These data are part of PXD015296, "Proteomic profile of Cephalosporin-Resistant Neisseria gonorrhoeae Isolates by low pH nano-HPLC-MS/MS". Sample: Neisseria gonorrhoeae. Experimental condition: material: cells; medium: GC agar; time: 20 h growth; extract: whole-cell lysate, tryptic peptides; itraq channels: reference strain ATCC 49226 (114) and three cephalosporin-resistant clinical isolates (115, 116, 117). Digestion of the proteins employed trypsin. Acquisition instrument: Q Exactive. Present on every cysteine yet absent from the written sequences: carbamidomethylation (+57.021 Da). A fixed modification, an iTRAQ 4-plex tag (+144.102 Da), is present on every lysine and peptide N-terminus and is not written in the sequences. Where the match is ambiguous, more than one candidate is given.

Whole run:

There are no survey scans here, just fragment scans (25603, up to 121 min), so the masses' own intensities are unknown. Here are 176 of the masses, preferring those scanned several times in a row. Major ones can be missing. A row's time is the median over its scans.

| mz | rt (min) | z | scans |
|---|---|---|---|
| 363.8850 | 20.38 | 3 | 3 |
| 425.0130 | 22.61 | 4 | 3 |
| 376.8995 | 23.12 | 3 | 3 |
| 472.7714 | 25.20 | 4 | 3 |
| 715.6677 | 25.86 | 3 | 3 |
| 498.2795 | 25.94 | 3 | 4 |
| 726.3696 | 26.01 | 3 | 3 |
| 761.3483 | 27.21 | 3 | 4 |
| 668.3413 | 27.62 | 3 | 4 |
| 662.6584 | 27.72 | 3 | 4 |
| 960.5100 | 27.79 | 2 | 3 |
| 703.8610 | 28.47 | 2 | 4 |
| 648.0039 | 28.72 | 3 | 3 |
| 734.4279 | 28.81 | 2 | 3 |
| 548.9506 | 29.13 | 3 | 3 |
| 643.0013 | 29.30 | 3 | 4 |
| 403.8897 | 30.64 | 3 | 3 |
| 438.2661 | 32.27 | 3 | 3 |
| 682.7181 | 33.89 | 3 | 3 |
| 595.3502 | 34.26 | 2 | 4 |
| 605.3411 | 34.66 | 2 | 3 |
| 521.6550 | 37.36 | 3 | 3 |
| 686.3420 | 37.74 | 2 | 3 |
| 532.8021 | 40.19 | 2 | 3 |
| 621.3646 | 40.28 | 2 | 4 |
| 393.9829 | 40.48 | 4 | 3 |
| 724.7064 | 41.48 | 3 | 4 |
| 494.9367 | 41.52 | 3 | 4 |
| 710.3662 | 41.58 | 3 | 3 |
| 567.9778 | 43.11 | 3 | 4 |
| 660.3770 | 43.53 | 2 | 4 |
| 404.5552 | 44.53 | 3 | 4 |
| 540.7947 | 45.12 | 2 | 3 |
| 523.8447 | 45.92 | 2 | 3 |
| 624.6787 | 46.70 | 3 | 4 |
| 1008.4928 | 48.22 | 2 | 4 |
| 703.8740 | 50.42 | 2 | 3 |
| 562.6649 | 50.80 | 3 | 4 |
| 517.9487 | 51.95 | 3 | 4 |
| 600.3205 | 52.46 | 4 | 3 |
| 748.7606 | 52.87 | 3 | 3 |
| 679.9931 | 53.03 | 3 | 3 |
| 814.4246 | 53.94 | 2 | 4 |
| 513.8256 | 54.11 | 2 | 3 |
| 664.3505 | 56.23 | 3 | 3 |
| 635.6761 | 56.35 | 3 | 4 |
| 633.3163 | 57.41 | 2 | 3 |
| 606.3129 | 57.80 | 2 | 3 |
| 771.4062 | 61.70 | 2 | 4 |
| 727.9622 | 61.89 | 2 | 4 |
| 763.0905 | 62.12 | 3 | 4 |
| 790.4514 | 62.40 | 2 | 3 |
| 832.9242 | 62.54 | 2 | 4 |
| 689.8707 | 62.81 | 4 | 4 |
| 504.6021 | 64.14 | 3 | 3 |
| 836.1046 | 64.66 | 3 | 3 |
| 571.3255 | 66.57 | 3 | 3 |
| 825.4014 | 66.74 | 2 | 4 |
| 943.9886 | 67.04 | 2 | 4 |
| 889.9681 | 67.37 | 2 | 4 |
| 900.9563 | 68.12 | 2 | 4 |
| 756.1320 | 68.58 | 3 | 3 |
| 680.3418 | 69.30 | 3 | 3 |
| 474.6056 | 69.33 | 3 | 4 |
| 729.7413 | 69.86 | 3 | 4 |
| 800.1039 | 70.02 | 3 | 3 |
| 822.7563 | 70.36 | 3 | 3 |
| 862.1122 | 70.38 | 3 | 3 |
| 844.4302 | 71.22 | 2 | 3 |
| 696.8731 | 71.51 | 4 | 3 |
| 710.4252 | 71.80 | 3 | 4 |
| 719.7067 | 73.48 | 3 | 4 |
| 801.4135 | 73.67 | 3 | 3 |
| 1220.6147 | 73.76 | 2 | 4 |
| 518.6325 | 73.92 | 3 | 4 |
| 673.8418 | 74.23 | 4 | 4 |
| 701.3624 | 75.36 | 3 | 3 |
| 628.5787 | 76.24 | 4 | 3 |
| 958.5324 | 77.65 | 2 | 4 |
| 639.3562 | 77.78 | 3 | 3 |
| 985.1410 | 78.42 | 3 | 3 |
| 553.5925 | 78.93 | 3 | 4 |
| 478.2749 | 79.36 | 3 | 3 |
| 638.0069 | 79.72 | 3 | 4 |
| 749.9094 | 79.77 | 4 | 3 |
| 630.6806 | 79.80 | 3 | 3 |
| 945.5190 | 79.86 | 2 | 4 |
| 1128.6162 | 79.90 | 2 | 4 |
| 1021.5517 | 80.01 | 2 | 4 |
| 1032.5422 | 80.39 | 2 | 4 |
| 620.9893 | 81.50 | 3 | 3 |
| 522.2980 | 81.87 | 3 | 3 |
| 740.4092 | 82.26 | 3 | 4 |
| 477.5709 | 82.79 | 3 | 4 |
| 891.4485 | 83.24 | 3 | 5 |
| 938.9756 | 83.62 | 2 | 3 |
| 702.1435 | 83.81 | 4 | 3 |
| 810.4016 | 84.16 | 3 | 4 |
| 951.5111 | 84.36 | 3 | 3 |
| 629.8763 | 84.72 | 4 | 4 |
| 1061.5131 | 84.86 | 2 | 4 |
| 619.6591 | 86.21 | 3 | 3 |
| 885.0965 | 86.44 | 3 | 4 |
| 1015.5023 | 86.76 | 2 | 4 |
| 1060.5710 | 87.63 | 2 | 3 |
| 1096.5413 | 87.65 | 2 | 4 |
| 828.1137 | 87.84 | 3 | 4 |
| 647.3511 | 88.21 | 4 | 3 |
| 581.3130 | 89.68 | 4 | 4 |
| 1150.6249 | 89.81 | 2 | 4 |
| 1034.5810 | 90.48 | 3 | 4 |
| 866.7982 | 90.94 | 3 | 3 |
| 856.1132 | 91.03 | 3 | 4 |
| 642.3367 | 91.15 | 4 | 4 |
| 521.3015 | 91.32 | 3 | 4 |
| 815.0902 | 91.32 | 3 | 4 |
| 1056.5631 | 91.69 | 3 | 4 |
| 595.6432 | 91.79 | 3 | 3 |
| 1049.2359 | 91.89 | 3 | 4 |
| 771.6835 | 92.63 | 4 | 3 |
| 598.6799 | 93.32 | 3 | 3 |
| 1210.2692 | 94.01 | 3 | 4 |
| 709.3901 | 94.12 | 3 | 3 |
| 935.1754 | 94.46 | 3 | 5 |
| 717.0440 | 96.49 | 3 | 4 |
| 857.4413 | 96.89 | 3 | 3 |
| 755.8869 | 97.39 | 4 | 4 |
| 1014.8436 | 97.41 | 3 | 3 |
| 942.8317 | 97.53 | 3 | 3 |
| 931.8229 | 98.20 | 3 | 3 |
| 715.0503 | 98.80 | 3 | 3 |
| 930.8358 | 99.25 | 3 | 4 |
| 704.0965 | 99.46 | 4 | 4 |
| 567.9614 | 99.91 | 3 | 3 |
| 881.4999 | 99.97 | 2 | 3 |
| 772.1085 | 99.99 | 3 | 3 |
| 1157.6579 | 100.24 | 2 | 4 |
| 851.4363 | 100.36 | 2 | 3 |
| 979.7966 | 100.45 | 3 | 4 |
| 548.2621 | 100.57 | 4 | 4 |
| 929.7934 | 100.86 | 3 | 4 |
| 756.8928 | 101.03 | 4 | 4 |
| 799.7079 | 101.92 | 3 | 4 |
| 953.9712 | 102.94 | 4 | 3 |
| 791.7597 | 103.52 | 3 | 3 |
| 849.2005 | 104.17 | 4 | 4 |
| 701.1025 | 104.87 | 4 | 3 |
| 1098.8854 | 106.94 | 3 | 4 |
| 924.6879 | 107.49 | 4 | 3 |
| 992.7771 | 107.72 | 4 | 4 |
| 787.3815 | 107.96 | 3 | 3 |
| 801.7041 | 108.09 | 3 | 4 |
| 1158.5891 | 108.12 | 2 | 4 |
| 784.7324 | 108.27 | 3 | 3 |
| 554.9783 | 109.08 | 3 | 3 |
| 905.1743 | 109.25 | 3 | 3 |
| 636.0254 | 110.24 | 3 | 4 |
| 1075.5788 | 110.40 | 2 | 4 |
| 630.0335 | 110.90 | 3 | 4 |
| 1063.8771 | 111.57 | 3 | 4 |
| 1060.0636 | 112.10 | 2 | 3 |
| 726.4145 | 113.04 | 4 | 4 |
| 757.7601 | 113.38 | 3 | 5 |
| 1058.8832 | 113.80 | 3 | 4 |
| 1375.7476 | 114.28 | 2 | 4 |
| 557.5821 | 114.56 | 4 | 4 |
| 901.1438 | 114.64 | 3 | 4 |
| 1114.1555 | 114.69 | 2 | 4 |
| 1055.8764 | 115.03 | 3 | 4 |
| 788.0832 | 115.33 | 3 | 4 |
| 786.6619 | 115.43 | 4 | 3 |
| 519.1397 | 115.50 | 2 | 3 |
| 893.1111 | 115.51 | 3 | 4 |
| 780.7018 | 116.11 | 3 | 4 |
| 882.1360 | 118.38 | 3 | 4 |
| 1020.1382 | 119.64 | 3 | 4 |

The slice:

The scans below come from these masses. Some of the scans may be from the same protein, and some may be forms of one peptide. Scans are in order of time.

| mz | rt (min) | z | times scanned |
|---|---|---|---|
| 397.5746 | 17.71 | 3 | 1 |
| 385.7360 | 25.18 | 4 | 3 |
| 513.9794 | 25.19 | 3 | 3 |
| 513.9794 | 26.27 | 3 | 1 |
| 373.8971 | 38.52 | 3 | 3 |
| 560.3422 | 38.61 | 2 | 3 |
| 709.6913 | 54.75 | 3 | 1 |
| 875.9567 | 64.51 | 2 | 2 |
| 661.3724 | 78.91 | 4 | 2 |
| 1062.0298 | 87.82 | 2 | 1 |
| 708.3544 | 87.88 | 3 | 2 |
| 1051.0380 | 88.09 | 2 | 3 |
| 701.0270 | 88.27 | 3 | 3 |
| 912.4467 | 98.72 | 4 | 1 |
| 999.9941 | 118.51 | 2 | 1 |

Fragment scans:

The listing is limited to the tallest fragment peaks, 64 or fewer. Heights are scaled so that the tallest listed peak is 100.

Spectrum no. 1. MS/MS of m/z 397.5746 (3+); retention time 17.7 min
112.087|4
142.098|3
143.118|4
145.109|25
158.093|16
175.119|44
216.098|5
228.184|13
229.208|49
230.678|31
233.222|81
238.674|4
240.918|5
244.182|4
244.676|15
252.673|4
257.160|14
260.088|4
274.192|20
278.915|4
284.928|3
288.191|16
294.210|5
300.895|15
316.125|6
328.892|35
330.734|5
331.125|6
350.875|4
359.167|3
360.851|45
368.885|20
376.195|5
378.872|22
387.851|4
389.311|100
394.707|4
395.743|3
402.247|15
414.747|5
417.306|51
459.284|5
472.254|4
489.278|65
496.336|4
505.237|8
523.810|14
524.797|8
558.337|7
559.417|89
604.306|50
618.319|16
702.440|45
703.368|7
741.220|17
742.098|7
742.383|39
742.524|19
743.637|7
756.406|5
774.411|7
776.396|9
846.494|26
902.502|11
Candidates:
  KAVDSGAVR: 99%
From: Valine--tRNA ligase (valS, Q5F5W0)
Labelled peaks:
389.311 → a1+
559.417 → a3+
489.278 → y5+
417.306 → b1+
604.306 → y6+
702.440 → b4+
175.119 → y1+
846.494 → b6+
145.109 → tag ion
158.093 → y1-NH3+
402.247 → y4+
244.676 → b2++
257.160 → y2-NH3+
703.368 → y7+
774.411 → y8+
331.125 → DSGA internal
414.747 → b6-H2O++
216.098 → SGA internal
294.210 → b3++
756.406 → y8-H2O+
472.254 → y5-NH3+
112.087 → imm(R-NH3)
260.088 → DSG internal

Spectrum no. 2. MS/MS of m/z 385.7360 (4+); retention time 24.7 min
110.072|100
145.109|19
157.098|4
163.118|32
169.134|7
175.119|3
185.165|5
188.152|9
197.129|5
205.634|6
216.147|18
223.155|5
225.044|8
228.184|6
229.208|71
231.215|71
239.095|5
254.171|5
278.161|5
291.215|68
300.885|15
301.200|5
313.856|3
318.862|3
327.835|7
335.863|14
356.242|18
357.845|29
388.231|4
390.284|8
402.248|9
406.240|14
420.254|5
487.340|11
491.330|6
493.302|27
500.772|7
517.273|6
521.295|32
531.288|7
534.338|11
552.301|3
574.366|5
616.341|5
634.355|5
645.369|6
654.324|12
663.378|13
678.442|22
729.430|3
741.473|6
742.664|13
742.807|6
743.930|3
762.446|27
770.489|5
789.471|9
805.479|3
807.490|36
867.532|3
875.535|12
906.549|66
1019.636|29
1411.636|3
Candidates:
  APAHLVEKDK: 99%
From: Valine--tRNA ligase (valS, Q5F5W0)
Labelled peaks:
110.072 → imm(H)
291.215 → y1+
906.549 → y5+
807.490 → y4+
521.295 → b4+
1019.636 → y6+
493.302 → a4+
678.442 → y3+
145.109 → tag ion
216.147 → b1+
356.242 → a3+
406.240 → y2+
789.471 → y4-H2O+
402.248 → EK internal
188.152 → a1+
517.273 → EKD internal
616.341 → VEKD internal
388.231 → y2-H2O+

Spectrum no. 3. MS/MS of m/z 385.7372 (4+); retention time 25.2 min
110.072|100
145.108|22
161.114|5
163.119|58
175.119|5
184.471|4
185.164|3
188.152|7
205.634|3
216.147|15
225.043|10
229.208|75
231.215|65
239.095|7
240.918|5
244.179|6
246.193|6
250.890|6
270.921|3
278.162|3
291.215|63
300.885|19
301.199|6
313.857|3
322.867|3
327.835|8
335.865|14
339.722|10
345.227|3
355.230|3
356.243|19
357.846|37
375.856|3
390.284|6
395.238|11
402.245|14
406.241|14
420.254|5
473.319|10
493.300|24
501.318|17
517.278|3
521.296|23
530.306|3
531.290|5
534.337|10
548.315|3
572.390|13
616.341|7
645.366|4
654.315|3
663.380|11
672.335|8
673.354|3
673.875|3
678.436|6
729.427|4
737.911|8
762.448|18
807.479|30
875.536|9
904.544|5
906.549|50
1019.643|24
Same precursor as scan 2. The peaks in common include scan 2's b1+, b4+, y1+, y2+, y3+, y4+, y5+ and y6+.
Candidates:
  APAHLVEKDK: 99%
From: Valine--tRNA ligase (valS, Q5F5W0)
Labelled peaks:
110.072 → imm(H)
291.215 → y1+
906.549 → y5+
807.479 → y4+
1019.643 → y6+
493.300 → a4+
521.296 → b4+
145.108 → tag ion
356.243 → a3+
501.318 → y6-H2O++
216.147 → b1+
406.241 → y2+
402.245 → EK internal
395.238 → y4-H2O++
339.722 → y3++
616.341 → VEKD internal
188.152 → a1+
678.436 → y3+

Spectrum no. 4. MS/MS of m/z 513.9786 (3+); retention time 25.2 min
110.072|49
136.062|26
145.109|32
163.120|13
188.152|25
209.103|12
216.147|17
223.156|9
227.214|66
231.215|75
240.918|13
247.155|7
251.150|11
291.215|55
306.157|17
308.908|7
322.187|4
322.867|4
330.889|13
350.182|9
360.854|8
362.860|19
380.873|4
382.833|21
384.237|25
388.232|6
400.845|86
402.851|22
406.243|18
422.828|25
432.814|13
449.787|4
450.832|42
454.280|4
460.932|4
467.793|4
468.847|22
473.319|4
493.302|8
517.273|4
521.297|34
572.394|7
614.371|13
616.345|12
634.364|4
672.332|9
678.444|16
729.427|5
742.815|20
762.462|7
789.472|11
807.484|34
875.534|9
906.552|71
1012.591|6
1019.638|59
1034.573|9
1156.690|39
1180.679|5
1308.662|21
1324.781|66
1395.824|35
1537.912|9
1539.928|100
The same neutral mass as scan 2, in a different charge state. Shared peaks include scan 2's b1+, b4+, y1+, y2+, y3+, y4+, y5+ and y6+.
Candidates:
  APAHLVEKDK: 99%
From: Valine--tRNA ligase (valS, Q5F5W0)
Labelled peaks:
1539.928 → prec+
906.552 → y5+
1324.781 → y9+
1019.638 → y6+
291.215 → y1+
110.072 → imm(H)
1156.690 → y7+
807.484 → y4+
521.297 → b4+
145.109 → tag ion
188.152 → a1+
384.237 → b3+
406.243 → y2+
216.147 → b1+
306.157 → PAH internal
678.444 → y3+
614.371 → y8++
616.345 → VEKD internal
789.472 → y4-H2O+
493.302 → a4+
388.232 → y2-H2O+
322.187 → AHL internal
517.273 → EKD internal

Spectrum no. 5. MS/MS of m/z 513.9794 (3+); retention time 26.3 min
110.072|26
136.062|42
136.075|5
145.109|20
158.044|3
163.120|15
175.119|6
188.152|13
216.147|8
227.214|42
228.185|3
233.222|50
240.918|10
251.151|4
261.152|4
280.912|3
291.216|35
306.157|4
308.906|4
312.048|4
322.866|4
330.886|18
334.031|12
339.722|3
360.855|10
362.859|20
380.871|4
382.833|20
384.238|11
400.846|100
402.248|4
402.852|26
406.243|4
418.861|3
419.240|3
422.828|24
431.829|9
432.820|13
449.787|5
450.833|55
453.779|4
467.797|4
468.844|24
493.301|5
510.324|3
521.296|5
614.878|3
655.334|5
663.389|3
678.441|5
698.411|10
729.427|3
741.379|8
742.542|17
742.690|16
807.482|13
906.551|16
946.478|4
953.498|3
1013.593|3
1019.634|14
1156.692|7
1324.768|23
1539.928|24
Same neutral mass as scan 2, in a different charge state, but 2 min later. The peaks in common include that scan's b1+, b4+, y1+, y2+, y3+, y4+, y5+ and y6+.
Candidates:
  APAHLVEKDK: 99%
From: Valine--tRNA ligase (valS, Q5F5W0)
Labelled peaks:
291.216 → y1+
110.072 → imm(H)
1539.928 → prec+
145.109 → tag ion
906.551 → y5+
1019.634 → y6+
807.482 → y4+
188.152 → a1+
384.238 → b3+
216.147 → b1+
1156.692 → y7+
678.441 → y3+
521.296 → b4+
493.301 → a4+
306.157 → PAH internal
406.243 → y2+
261.152 → b4++
453.779 → y5++
510.324 → y6++
339.722 → y3++
419.240 → PAHL internal

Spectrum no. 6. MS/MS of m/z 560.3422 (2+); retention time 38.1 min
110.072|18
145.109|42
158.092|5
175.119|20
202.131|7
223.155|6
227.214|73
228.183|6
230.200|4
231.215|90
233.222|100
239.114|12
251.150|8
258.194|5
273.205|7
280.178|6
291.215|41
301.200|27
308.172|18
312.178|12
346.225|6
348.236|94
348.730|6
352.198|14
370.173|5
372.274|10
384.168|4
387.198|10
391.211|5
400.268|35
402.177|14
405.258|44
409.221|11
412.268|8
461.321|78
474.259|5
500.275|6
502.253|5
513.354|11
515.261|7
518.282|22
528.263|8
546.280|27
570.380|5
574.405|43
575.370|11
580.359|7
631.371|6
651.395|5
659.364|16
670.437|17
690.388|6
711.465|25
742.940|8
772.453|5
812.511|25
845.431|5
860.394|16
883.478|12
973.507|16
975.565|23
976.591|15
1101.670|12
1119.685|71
Candidates:
  YTHLIGK: 99%
From: Valine--tRNA ligase (valS, Q5F5W0)
Labelled peaks:
348.236 → y2+
461.321 → y3+
1119.685 → prec+
574.405 → y4+
145.109 → tag ion
291.215 → y1+
546.280 → b3+
812.511 → y6+
711.465 → y5+
518.282 → a3+
110.072 → imm(H)
308.172 → b1+
659.364 → b4+
352.198 → THL internal
409.221 → b2+
273.205 → y1-H2O+
280.178 → a1+
631.371 → a4+
391.211 → b2-H2O+
772.453 → b5+

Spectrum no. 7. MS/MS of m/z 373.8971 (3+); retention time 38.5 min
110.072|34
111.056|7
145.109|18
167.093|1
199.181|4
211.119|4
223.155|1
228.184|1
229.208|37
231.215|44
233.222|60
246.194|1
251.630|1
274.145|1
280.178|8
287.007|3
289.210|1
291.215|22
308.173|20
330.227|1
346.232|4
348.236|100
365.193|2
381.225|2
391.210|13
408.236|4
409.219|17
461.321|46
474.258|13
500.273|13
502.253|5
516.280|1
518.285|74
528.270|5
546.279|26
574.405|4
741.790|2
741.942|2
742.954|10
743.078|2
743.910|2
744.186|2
Same neutral mass as scan 6, at another charge and at about the same time. Shared peaks include scan 6's b1+, b2+, b3+, y1+, y2+, y3+ and y4+.
Candidates:
  YTHLIGK: 99%
From: Valine--tRNA ligase (valS, Q5F5W0)
Labelled peaks:
348.236 → y2+
518.285 → a3+
461.321 → y3+
110.072 → imm(H)
546.279 → b3+
291.215 → y1+
308.173 → b1+
145.109 → tag ion
409.219 → b2+
391.210 → b2-H2O+
280.178 → a1+
528.270 → b3-H2O+
574.405 → y4+
381.225 → a2+
330.227 → y2-H2O+

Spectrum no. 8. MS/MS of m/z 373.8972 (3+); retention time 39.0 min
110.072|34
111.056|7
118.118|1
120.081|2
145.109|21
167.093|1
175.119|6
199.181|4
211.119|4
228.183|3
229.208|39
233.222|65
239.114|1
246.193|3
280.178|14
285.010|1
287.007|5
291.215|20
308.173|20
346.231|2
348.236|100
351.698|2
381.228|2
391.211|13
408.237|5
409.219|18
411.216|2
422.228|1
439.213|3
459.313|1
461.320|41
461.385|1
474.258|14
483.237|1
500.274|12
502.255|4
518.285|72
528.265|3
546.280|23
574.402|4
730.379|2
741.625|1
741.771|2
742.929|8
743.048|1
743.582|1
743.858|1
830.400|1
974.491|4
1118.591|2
The same neutral mass as scan 6, at another charge. Recurring here: scan 6's b1+, b2+, b3+, y1+, y2+, y3+ and y4+.
Candidates:
  YTHLIGK: 99%
From: Valine--tRNA ligase (valS, Q5F5W0)
Labelled peaks:
348.236 → y2+
518.285 → a3+
461.320 → y3+
110.072 → imm(H)
546.280 → b3+
145.109 → tag ion
291.215 → y1+
308.173 → b1+
409.219 → b2+
280.178 → a1+
391.211 → b2-H2O+
574.402 → y4+
211.119 → TH-CO internal
528.265 → b3-H2O+
381.228 → a2+
239.114 → TH internal

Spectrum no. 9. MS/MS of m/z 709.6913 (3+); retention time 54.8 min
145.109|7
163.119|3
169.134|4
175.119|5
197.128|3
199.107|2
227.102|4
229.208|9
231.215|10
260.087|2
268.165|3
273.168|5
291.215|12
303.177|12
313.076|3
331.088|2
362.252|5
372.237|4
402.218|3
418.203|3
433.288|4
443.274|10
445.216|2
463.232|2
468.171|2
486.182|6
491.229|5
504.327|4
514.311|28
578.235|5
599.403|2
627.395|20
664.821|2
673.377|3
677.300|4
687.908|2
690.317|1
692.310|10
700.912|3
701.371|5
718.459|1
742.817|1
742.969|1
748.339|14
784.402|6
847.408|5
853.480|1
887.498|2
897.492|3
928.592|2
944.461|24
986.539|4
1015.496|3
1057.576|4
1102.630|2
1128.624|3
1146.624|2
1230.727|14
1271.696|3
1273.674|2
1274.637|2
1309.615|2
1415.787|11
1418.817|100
Candidates:
  QVAALPESGDAPVAVCN(+0.98)GAR: 99%
From: Valine--tRNA ligase (valS, Q5F5W0)
Labelled peaks:
514.311 → b4+
944.461 → y9+
627.395 → b5+
748.339 → y7+
303.177 → y3+
443.274 → b3+
145.109 → tag ion
486.182 → PESGD internal
847.408 → y8+
175.119 → y1+
273.168 → b1+
578.235 → y5+
677.300 → y6+
372.237 → b2+
1015.496 → y10+
418.203 → y4+
268.165 → APV internal
599.403 → a5+
260.087 → SGD internal

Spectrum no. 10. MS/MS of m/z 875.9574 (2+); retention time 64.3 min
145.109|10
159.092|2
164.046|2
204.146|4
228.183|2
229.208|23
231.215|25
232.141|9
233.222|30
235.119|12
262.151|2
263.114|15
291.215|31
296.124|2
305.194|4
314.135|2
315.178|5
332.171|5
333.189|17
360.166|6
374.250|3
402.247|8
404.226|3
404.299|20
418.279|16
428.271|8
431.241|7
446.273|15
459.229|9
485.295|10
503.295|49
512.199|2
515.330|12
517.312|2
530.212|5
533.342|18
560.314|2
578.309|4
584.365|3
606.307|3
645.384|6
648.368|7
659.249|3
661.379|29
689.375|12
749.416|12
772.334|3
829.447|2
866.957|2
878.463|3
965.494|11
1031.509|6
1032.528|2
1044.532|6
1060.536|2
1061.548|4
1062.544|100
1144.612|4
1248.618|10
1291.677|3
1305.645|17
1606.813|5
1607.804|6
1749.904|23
Candidates:
  STLGWPSETDELK: 99%
From: Valine--tRNA ligase (valS, Q5F5W0)
Labelled peaks:
1062.544 → y8+
503.295 → b4+
291.215 → y1+
661.379 → a5+
404.299 → y2+
533.342 → y3+
333.189 → b2+
1305.645 → y10+
418.279 → a3+
446.273 → b3+
749.416 → y5+
515.330 → y3-H2O+
689.375 → b5+
965.494 → y7+
145.109 → tag ion
1248.618 → y9+
232.141 → b1+
648.368 → y4+
1044.532 → y8-H2O+
530.212 → PSETD internal
315.178 → b2-H2O+
204.146 → a1+
305.194 → a2+
878.463 → y6+
659.249 → PSETDE internal
866.957 → prec-H2O++
159.092 → imm(W)
296.124 → PSE-H2O internal
314.135 → PSE internal

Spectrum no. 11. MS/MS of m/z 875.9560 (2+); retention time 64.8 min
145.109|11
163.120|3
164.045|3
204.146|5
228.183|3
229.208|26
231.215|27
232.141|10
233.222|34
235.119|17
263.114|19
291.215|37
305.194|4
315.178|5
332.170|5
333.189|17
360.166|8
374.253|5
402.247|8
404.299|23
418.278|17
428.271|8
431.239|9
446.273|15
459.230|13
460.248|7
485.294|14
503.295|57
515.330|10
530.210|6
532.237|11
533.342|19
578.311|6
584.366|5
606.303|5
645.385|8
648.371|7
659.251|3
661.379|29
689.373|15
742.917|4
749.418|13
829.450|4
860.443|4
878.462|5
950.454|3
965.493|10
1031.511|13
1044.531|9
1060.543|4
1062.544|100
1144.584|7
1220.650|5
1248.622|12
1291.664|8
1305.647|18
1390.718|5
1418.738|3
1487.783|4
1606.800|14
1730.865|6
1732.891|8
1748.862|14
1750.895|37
The same precursor as scan 10. Shared peaks include scan 10's y3+, y4+, y5+, y6+, y7+, y8+, y9+ and y10+.
Candidates:
  STLGWPSETDELK: 99%
From: Valine--tRNA ligase (valS, Q5F5W0)
Labelled peaks:
1062.544 → y8+
503.295 → b4+
291.215 → y1+
661.379 → a5+
404.299 → y2+
533.342 → y3+
1305.647 → y10+
333.189 → b2+
418.278 → a3+
446.273 → b3+
689.373 → b5+
749.418 → y5+
1248.622 → y9+
145.109 → tag ion
965.493 → y7+
515.330 → y3-H2O+
232.141 → b1+
1044.531 → y8-H2O+
648.371 → y4+
530.210 → PSETD internal
315.178 → b2-H2O+
204.146 → a1+
878.462 → y6+
860.443 → y6-H2O+
305.194 → a2+
1418.738 → y11+
659.251 → PSETDE internal

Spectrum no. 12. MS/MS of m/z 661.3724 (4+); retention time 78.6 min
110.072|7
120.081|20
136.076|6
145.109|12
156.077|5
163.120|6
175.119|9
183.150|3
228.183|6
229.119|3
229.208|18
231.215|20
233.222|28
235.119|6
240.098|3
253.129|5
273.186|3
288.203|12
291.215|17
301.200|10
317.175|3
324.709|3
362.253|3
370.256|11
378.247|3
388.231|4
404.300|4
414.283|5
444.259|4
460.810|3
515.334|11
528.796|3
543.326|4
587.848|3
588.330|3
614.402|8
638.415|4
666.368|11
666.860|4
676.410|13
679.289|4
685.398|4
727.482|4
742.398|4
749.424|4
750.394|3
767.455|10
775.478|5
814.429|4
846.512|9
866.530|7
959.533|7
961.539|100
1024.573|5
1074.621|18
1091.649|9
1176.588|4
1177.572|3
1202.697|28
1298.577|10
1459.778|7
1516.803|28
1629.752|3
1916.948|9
Candidates:
  KQMVADLQEQGFLVEIKPH: 99%
From: Valine--tRNA ligase (valS, Q5F5W0)
Labelled peaks:
961.539 → b6+
1202.697 → b8+
1516.803 → b11+
120.081 → imm(F)
1074.621 → b7+
676.410 → b3+
145.109 → tag ion
515.334 → EIK internal
666.368 → b9++
370.256 → KP internal
767.455 → y5+
846.512 → b5+
614.402 → VEIK internal
866.530 → y6+
110.072 → imm(H)
1459.778 → b10+
235.119 → y2-H2O+
156.077 → y1+
253.129 → y2+
775.478 → b4+
638.415 → y4+
273.186 → b2++
229.119 → DL internal
750.394 → b11-NH3++

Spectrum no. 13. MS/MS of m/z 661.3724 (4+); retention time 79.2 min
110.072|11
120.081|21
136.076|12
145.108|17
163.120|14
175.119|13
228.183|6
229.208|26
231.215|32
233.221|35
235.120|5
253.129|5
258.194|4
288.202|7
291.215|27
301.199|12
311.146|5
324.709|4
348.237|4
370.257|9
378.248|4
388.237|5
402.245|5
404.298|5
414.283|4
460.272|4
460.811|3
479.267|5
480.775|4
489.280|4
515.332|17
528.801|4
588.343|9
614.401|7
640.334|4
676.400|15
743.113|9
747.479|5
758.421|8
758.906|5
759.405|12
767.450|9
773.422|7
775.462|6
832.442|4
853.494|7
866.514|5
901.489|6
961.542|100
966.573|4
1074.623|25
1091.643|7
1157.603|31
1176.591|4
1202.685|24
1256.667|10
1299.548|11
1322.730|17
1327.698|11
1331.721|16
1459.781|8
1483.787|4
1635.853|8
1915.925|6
The same precursor as scan 12. The peaks in common include that scan's b4+, b6+, b7+, b8+, b10+, y2+, y5+ and y6+.
Candidates:
  KQMVADLQEQGFLVEIKPH: 99%
From: Valine--tRNA ligase (valS, Q5F5W0)
Labelled peaks:
961.542 → b6+
1074.623 → b7+
1202.685 → b8+
120.081 → imm(F)
145.108 → tag ion
515.332 → EIK internal
1331.721 → b9+
676.400 → b3+
110.072 → imm(H)
767.450 → y5+
1459.781 → b10+
614.401 → VEIK internal
775.462 → b4+
253.129 → y2+
758.906 → b11++
866.514 → y6+
747.479 → a4+
235.120 → y2-H2O+
388.237 → b4++
528.801 → b7-H2O++
832.442 → b12++

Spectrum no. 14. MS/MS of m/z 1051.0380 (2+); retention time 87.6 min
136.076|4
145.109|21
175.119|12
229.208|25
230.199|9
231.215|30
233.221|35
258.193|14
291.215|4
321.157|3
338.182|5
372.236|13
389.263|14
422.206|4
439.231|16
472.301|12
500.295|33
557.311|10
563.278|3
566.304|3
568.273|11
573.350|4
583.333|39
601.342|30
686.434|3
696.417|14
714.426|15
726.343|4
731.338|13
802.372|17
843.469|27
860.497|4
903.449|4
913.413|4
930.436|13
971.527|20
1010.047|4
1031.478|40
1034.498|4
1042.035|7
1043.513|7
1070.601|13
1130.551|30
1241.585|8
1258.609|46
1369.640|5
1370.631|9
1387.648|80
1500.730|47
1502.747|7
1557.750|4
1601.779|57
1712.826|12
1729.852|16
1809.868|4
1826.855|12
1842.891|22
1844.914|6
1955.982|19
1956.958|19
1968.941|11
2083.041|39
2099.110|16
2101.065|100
Candidates:
  LNQTIEQVTQAYETYR: 99%
From: Valine--tRNA ligase (valS, Q5F5W0)
Labelled peaks:
2101.065 → prec+
1387.648 → y11+
1601.779 → y13+
1500.730 → y12+
1258.609 → y10+
1031.478 → y8+
583.333 → b4-H2O+
500.295 → b3+
1130.551 → y9+
601.342 → b4+
843.469 → b6+
145.109 → tag ion
971.527 → b7+
802.372 → y6+
1729.852 → y14+
439.231 → y3+
714.426 → b5+
258.193 → b1+
696.417 → b5-H2O+
372.236 → b2+
930.436 → y7+
731.338 → y5+
1070.601 → b8+
472.301 → a3+
1826.855 → y15-NH3+
1712.826 → y14-NH3+
175.119 → y1+
568.273 → y4+
230.199 → a1+
1370.631 → y11-NH3+
1241.585 → y10-NH3+
1042.035 → prec-H2O++
1369.640 → y11-H2O+
338.182 → y2+
136.076 → imm(Y)
573.350 → a4+
913.413 → y7-NH3+
422.206 → y3-NH3+
686.434 → a5+
321.157 → y2-NH3+

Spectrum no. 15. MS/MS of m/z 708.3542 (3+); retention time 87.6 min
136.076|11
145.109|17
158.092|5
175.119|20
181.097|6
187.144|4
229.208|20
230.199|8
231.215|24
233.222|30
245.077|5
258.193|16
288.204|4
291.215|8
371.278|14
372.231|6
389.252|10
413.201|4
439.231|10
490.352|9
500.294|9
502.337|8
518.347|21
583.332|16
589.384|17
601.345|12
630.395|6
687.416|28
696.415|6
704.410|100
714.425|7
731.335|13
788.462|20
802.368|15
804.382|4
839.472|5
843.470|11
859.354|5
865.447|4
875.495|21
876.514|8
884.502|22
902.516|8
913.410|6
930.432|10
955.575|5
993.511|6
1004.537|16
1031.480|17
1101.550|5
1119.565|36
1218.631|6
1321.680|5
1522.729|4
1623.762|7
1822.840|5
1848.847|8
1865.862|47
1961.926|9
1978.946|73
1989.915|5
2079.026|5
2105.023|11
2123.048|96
Compared with scan 14, the neutral mass is about 21.98 Da heavier. Recurring here: scan 14's b4+, b5+, y1+, y3+, y5+, y6+, y7+ and y8+. Shifted by that mass: scan 14's b6+ to 865.447, b7+ to 993.511, y12+ to 1522.729, y13+ to 1623.762.
Candidates:
  LNQTIEQVTQAYETYR, carrying a sodium ion in place of a proton (+21.982 Da) at an undetermined site: 90%
From: Valine--tRNA ligase (valS, Q5F5W0)
Labelled peaks:
2123.048 → prec+
1865.862 → y15+
175.119 → y1+
145.109 → tag ion
1031.480 → y8+
583.332 → b4-H2O+
258.193 → b1+
802.368 → y6+
731.335 → y5+
601.345 → b4+
136.076 → imm(Y)
439.231 → y3+
930.432 → y7+
500.294 → b3+
1848.847 → y15-NH3+
230.199 → a1+
714.425 → b5+
1623.762 → y13+
913.410 → y7-NH3+
696.415 → b5-H2O+
993.511 → b7+
372.231 → b2+
1321.680 → b10+
158.092 → y1-NH3+
865.447 → b6+
1522.729 → y12+

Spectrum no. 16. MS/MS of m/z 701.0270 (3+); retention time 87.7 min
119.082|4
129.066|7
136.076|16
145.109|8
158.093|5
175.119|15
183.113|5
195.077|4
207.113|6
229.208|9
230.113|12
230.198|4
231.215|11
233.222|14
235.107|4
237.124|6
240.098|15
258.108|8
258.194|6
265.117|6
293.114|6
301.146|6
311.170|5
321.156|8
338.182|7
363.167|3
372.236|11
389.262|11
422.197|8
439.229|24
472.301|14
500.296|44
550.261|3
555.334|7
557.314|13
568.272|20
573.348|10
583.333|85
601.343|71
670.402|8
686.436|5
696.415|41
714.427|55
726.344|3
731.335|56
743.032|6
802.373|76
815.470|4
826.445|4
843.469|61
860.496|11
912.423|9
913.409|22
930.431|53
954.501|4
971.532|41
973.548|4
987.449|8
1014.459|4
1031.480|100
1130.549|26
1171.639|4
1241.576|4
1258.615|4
Same neutral mass as scan 14, in a different charge state and at about the same time. Recurring here: that scan's y3+, y4+, y5+, y6+, y7+, y8+, y9+ and y10+.
Candidates:
  LNQTIEQVTQAYETYR: 99%
From: Valine--tRNA ligase (valS, Q5F5W0)
Labelled peaks:
1031.480 → y8+
583.333 → b4-H2O+
802.373 → y6+
601.343 → b4+
843.469 → b6+
731.335 → y5+
714.427 → b5+
930.431 → y7+
500.296 → b3+
971.532 → b7+
696.415 → b5-H2O+
1130.549 → y9+
439.229 → y3+
913.409 → y7-NH3+
568.272 → y4+
136.076 → imm(Y)
175.119 → y1+
240.098 → EQ-H2O internal
472.301 → a3+
230.113 → QT internal
372.236 → b2+
573.348 → a4+
912.423 → y7-H2O+
145.109 → tag ion
321.156 → y2-NH3+
258.108 → EQ internal
338.182 → y2+
258.194 → b1+
265.117 → TY internal
237.124 → TY-CO internal
207.113 → AY-CO internal
293.114 → YE internal
686.436 → a5+
158.093 → y1-NH3+
1241.576 → y10-NH3+
1258.615 → y10+
1014.459 → y8-NH3+
235.107 → AY internal
954.501 → b7-NH3+
1171.639 → b9+
815.470 → a6+
230.198 → a1+
826.445 → b6-NH3+
550.261 → y4-H2O+
363.167 → QAY internal

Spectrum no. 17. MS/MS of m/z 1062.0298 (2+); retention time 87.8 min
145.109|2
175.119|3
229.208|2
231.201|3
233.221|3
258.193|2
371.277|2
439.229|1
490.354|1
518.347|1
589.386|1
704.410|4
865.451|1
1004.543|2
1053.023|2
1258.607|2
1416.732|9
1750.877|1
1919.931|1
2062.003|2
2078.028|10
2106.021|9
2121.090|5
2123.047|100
Candidates:
  LNQTIEQVTQAYETYR + a sodium ion in place of a proton (+21.982 Da) (site open): 40%
From: Valine--tRNA ligase (valS, Q5F5W0), if the peptide is right
Labelled peaks:
2123.047 → prec+
175.119 → y1+
258.193 → b1+
145.109 → tag ion
1258.607 → y10+
1053.023 → prec-H2O++
439.229 → y3+
865.451 → b6+

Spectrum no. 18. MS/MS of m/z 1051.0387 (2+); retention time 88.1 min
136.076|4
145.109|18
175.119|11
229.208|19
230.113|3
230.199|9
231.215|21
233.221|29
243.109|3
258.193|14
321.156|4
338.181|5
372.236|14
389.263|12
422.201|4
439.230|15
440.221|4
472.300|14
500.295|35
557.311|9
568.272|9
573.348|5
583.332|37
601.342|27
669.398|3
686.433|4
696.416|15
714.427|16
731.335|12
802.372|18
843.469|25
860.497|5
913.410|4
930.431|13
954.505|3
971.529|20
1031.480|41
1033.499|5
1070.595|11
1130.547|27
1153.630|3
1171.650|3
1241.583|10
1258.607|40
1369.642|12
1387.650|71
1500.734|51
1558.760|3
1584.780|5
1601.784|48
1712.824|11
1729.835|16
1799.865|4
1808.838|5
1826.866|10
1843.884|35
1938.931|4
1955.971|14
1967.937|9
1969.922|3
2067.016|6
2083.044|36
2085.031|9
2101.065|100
The same precursor as scan 14. Shared peaks include that scan's y7+, y8+, y9+, y10+, y11+, y12+, y13+ and y14+.
Candidates:
  LNQTIEQVTQAYETYR: 99%
From: Valine--tRNA ligase (valS, Q5F5W0)
Labelled peaks:
2101.065 → prec+
1387.650 → y11+
1500.734 → y12+
1601.784 → y13+
1031.480 → y8+
1258.607 → y10+
583.332 → b4-H2O+
1843.884 → y15+
500.295 → b3+
1130.547 → y9+
601.342 → b4+
843.469 → b6+
971.529 → b7+
145.109 → tag ion
802.372 → y6+
714.427 → b5+
1729.835 → y14+
439.230 → y3+
696.416 → b5-H2O+
372.236 → b2+
472.300 → a3+
258.193 → b1+
930.431 → y7+
731.335 → y5+
1369.642 → y11-H2O+
1070.595 → b8+
175.119 → y1+
1712.824 → y14-NH3+
1241.583 → y10-NH3+
1826.866 → y15-NH3+
230.199 → a1+
568.272 → y4+
573.348 → a4+
338.181 → y2+
422.201 → y3-NH3+
321.156 → y2-NH3+
136.076 → imm(Y)
686.433 → a5+
913.410 → y7-NH3+
1171.650 → b9+
1153.630 → b9-H2O+
230.113 → QT internal
954.505 → b7-NH3+
243.109 → NQ internal

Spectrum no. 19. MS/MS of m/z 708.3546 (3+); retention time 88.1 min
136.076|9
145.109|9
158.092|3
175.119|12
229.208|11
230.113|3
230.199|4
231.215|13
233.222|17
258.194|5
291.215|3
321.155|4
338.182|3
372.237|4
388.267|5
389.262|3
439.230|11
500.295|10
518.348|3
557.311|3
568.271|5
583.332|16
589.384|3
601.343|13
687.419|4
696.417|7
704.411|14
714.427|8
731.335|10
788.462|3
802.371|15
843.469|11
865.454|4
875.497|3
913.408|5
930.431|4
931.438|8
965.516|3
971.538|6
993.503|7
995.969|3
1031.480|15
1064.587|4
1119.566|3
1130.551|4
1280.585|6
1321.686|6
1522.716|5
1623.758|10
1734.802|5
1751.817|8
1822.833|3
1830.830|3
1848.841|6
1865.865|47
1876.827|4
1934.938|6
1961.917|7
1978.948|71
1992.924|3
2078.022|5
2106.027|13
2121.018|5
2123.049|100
The same precursor as scan 15. Recurring here: that scan's y3+, y5+, y6+, y7+, y8+, y12+, y13+ and y15+.
Candidates:
  LNQTIEQVTQAYETYR, carrying a sodium ion in place of a proton (+21.982 Da) at an undetermined site: 90%
From: Valine--tRNA ligase (valS, Q5F5W0)
Labelled peaks:
2123.049 → prec+
1865.865 → y15+
583.332 → b4-H2O+
802.371 → y6+
1031.480 → y8+
601.343 → b4+
175.119 → y1+
439.230 → y3+
731.335 → y5+
1623.758 → y13+
500.295 → b3+
145.109 → tag ion
136.076 → imm(Y)
714.427 → b5+
1751.817 → y14+
993.503 → b7+
696.417 → b5-H2O+
1848.841 → y15-NH3+
1321.686 → b10+
568.271 → y4+
258.194 → b1+
913.408 → y7-NH3+
1522.716 → y12+
1734.802 → y14-NH3+
930.431 → y7+
865.454 → b6+
1130.551 → y9+
230.199 → a1+
372.237 → b2+
321.155 → y2-NH3+
965.516 → a7+
230.113 → QT internal
338.182 → y2+
158.092 → y1-NH3+

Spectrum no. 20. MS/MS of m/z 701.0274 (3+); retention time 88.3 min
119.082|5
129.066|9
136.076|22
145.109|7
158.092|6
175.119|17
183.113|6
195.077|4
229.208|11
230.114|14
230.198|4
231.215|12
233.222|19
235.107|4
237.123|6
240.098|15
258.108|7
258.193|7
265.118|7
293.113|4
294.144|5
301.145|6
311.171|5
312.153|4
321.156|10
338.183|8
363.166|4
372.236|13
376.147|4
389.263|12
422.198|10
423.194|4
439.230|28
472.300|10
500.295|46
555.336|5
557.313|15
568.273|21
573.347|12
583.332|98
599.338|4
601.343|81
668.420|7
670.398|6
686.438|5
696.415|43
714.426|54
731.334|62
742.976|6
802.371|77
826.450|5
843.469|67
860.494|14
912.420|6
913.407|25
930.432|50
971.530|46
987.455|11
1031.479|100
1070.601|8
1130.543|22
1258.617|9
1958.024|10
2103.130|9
Same neutral mass as scan 14, in a different charge state. Shared peaks include that scan's y3+, y4+, y5+, y6+, y7+, y8+, y9+ and y10+.
Candidates:
  LNQTIEQVTQAYETYR: 99%
From: Valine--tRNA ligase (valS, Q5F5W0)
Labelled peaks:
1031.479 → y8+
583.332 → b4-H2O+
601.343 → b4+
802.371 → y6+
843.469 → b6+
731.334 → y5+
714.426 → b5+
930.432 → y7+
500.295 → b3+
971.530 → b7+
696.415 → b5-H2O+
439.230 → y3+
913.407 → y7-NH3+
1130.543 → y9+
136.076 → imm(Y)
568.273 → y4+
175.119 → y1+
240.098 → EQ-H2O internal
230.114 → QT internal
372.236 → b2+
573.347 → a4+
472.300 → a3+
321.156 → y2-NH3+
1258.617 → y10+
1070.601 → b8+
338.183 → y2+
145.109 → tag ion
258.108 → EQ internal
258.193 → b1+
265.118 → TY internal
237.123 → TY-CO internal
158.092 → y1-NH3+
912.420 → y7-H2O+
826.450 → b6-NH3+
363.166 → QAY internal
293.113 → YE internal
235.107 → AY internal
230.198 → a1+

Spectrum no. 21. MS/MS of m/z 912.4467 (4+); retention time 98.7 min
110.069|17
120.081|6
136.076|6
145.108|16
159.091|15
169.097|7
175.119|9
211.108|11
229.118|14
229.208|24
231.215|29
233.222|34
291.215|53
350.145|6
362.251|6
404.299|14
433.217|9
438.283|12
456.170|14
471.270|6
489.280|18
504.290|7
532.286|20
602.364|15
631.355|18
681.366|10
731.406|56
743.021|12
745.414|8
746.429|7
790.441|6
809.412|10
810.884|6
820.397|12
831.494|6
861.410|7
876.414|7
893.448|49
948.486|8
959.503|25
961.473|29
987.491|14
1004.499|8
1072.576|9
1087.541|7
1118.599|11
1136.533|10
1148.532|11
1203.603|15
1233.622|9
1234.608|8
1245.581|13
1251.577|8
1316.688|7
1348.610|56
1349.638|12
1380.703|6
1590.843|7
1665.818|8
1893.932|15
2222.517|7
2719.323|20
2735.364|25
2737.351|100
Candidates:
  TGSVIEPMLTSQWFVAM(+15.99)SATPN(+0.98)GGEPDNEFK isolated at M+1: 80%
  TGSVIEPMLTSQWFVAM(+15.99)SATPNGGEPDNEFK isolated at M+2: 10%
Either deamidation, or the instrument picked a heavier isotope.
From: Valine--tRNA ligase (valS, Q5F5W0)
Labelled peaks for the first candidate:
1348.610 → y11+
731.406 → b6+
291.215 → y1+
893.448 → y6+
959.503 → b8+
489.280 → b4+
145.108 → tag ion
602.364 → b5+
159.091 → imm(W)
456.170 → EPDN internal
438.283 → y2+
681.366 → y4+
1136.533 → y9+
1072.576 → b9+
1251.577 → y10+
876.414 → y6-NH3+
120.081 → imm(F)
471.270 → b4-H2O+

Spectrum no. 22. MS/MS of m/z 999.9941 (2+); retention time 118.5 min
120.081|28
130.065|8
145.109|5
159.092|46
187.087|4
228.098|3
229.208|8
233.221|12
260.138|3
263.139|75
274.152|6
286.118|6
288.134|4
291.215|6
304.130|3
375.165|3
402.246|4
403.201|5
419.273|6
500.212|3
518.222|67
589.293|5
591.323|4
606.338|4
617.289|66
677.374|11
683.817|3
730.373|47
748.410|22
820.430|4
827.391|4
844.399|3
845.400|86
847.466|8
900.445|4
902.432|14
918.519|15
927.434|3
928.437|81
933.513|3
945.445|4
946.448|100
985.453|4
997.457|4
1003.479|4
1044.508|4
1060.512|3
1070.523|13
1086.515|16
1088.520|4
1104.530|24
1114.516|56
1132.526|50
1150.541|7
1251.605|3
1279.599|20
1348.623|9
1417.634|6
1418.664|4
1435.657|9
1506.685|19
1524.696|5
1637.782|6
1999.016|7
Candidates:
  EEDVLDTWFSSALVPF: 99%
From: Valine--tRNA ligase (valS, Q5F5W0)
Labelled peaks:
946.448 → b7+
845.400 → b6+
928.437 → b7-H2O+
263.139 → y2+
518.222 → b3+
617.289 → b4+
1114.516 → b8-H2O+
1132.526 → b8+
730.373 → b5+
159.092 → imm(W)
120.081 → imm(F)
1104.530 → a8+
1279.599 → b9+
1506.685 → b12-H2O+
1435.657 → b11-H2O+
1348.623 → b10-H2O+
1637.782 → b13+
274.152 → b1+
1524.696 → b12+
145.109 → tag ion
589.293 → a4+
827.391 → b6-H2O+
288.134 → TW internal
260.138 → TW-CO internal
1251.605 → y11-H2O+
500.212 → b3-H2O+

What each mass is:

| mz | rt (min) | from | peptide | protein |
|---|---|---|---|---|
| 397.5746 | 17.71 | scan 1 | KAVDSGAVR | valS |
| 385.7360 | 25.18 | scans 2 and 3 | APAHLVEKDK | valS |
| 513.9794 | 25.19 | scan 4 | APAHLVEKDK | valS |
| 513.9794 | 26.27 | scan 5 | APAHLVEKDK | valS |
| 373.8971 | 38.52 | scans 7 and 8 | YTHLIGK | valS |
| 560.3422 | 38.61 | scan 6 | YTHLIGK | valS |
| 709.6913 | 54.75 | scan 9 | QVAALPESGDAPVAVCN(+0.98)GAR | valS |
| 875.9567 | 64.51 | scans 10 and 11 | STLGWPSETDELK | valS |
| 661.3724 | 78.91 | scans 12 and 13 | KQMVADLQEQGFLVEIKPH | valS |
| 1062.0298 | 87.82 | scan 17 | LNQTIEQVTQAYETYR, carrying a sodium ion in place of a proton (+21.982 Da) at an undetermined site (only a guess) | valS, if the peptide is right |
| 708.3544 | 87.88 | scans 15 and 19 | LNQTIEQVTQAYETYR and a sodium ion in place of a proton (+21.982 Da), position not fixed by the fragments | valS |
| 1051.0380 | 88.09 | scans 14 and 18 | LNQTIEQVTQAYETYR | valS |
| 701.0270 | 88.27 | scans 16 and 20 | LNQTIEQVTQAYETYR | valS |
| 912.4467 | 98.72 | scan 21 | TGSVIEPMLTSQWFVAM(+15.99)SATPN(+0.98)GGEPDNEFK isolated at M+1 (uncertain) | valS |
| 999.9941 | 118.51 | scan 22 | EEDVLDTWFSSALVPF | valS |

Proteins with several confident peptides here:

- Scans 1, 2, 3, 4, 5, 6, 7, 8, 9, 10, 11, 12, 13, 14, 15, 16, 18, 19, 20, 21 and 22: 9 peptides of Valine--tRNA ligase (valS, Q5F5W0). These scans cover residues 236-242, 334-352, 362-392, 402-410, 473-501, 682-697, 852-871 and 914-923 of its 945 residues. Scan 17 may belong here too.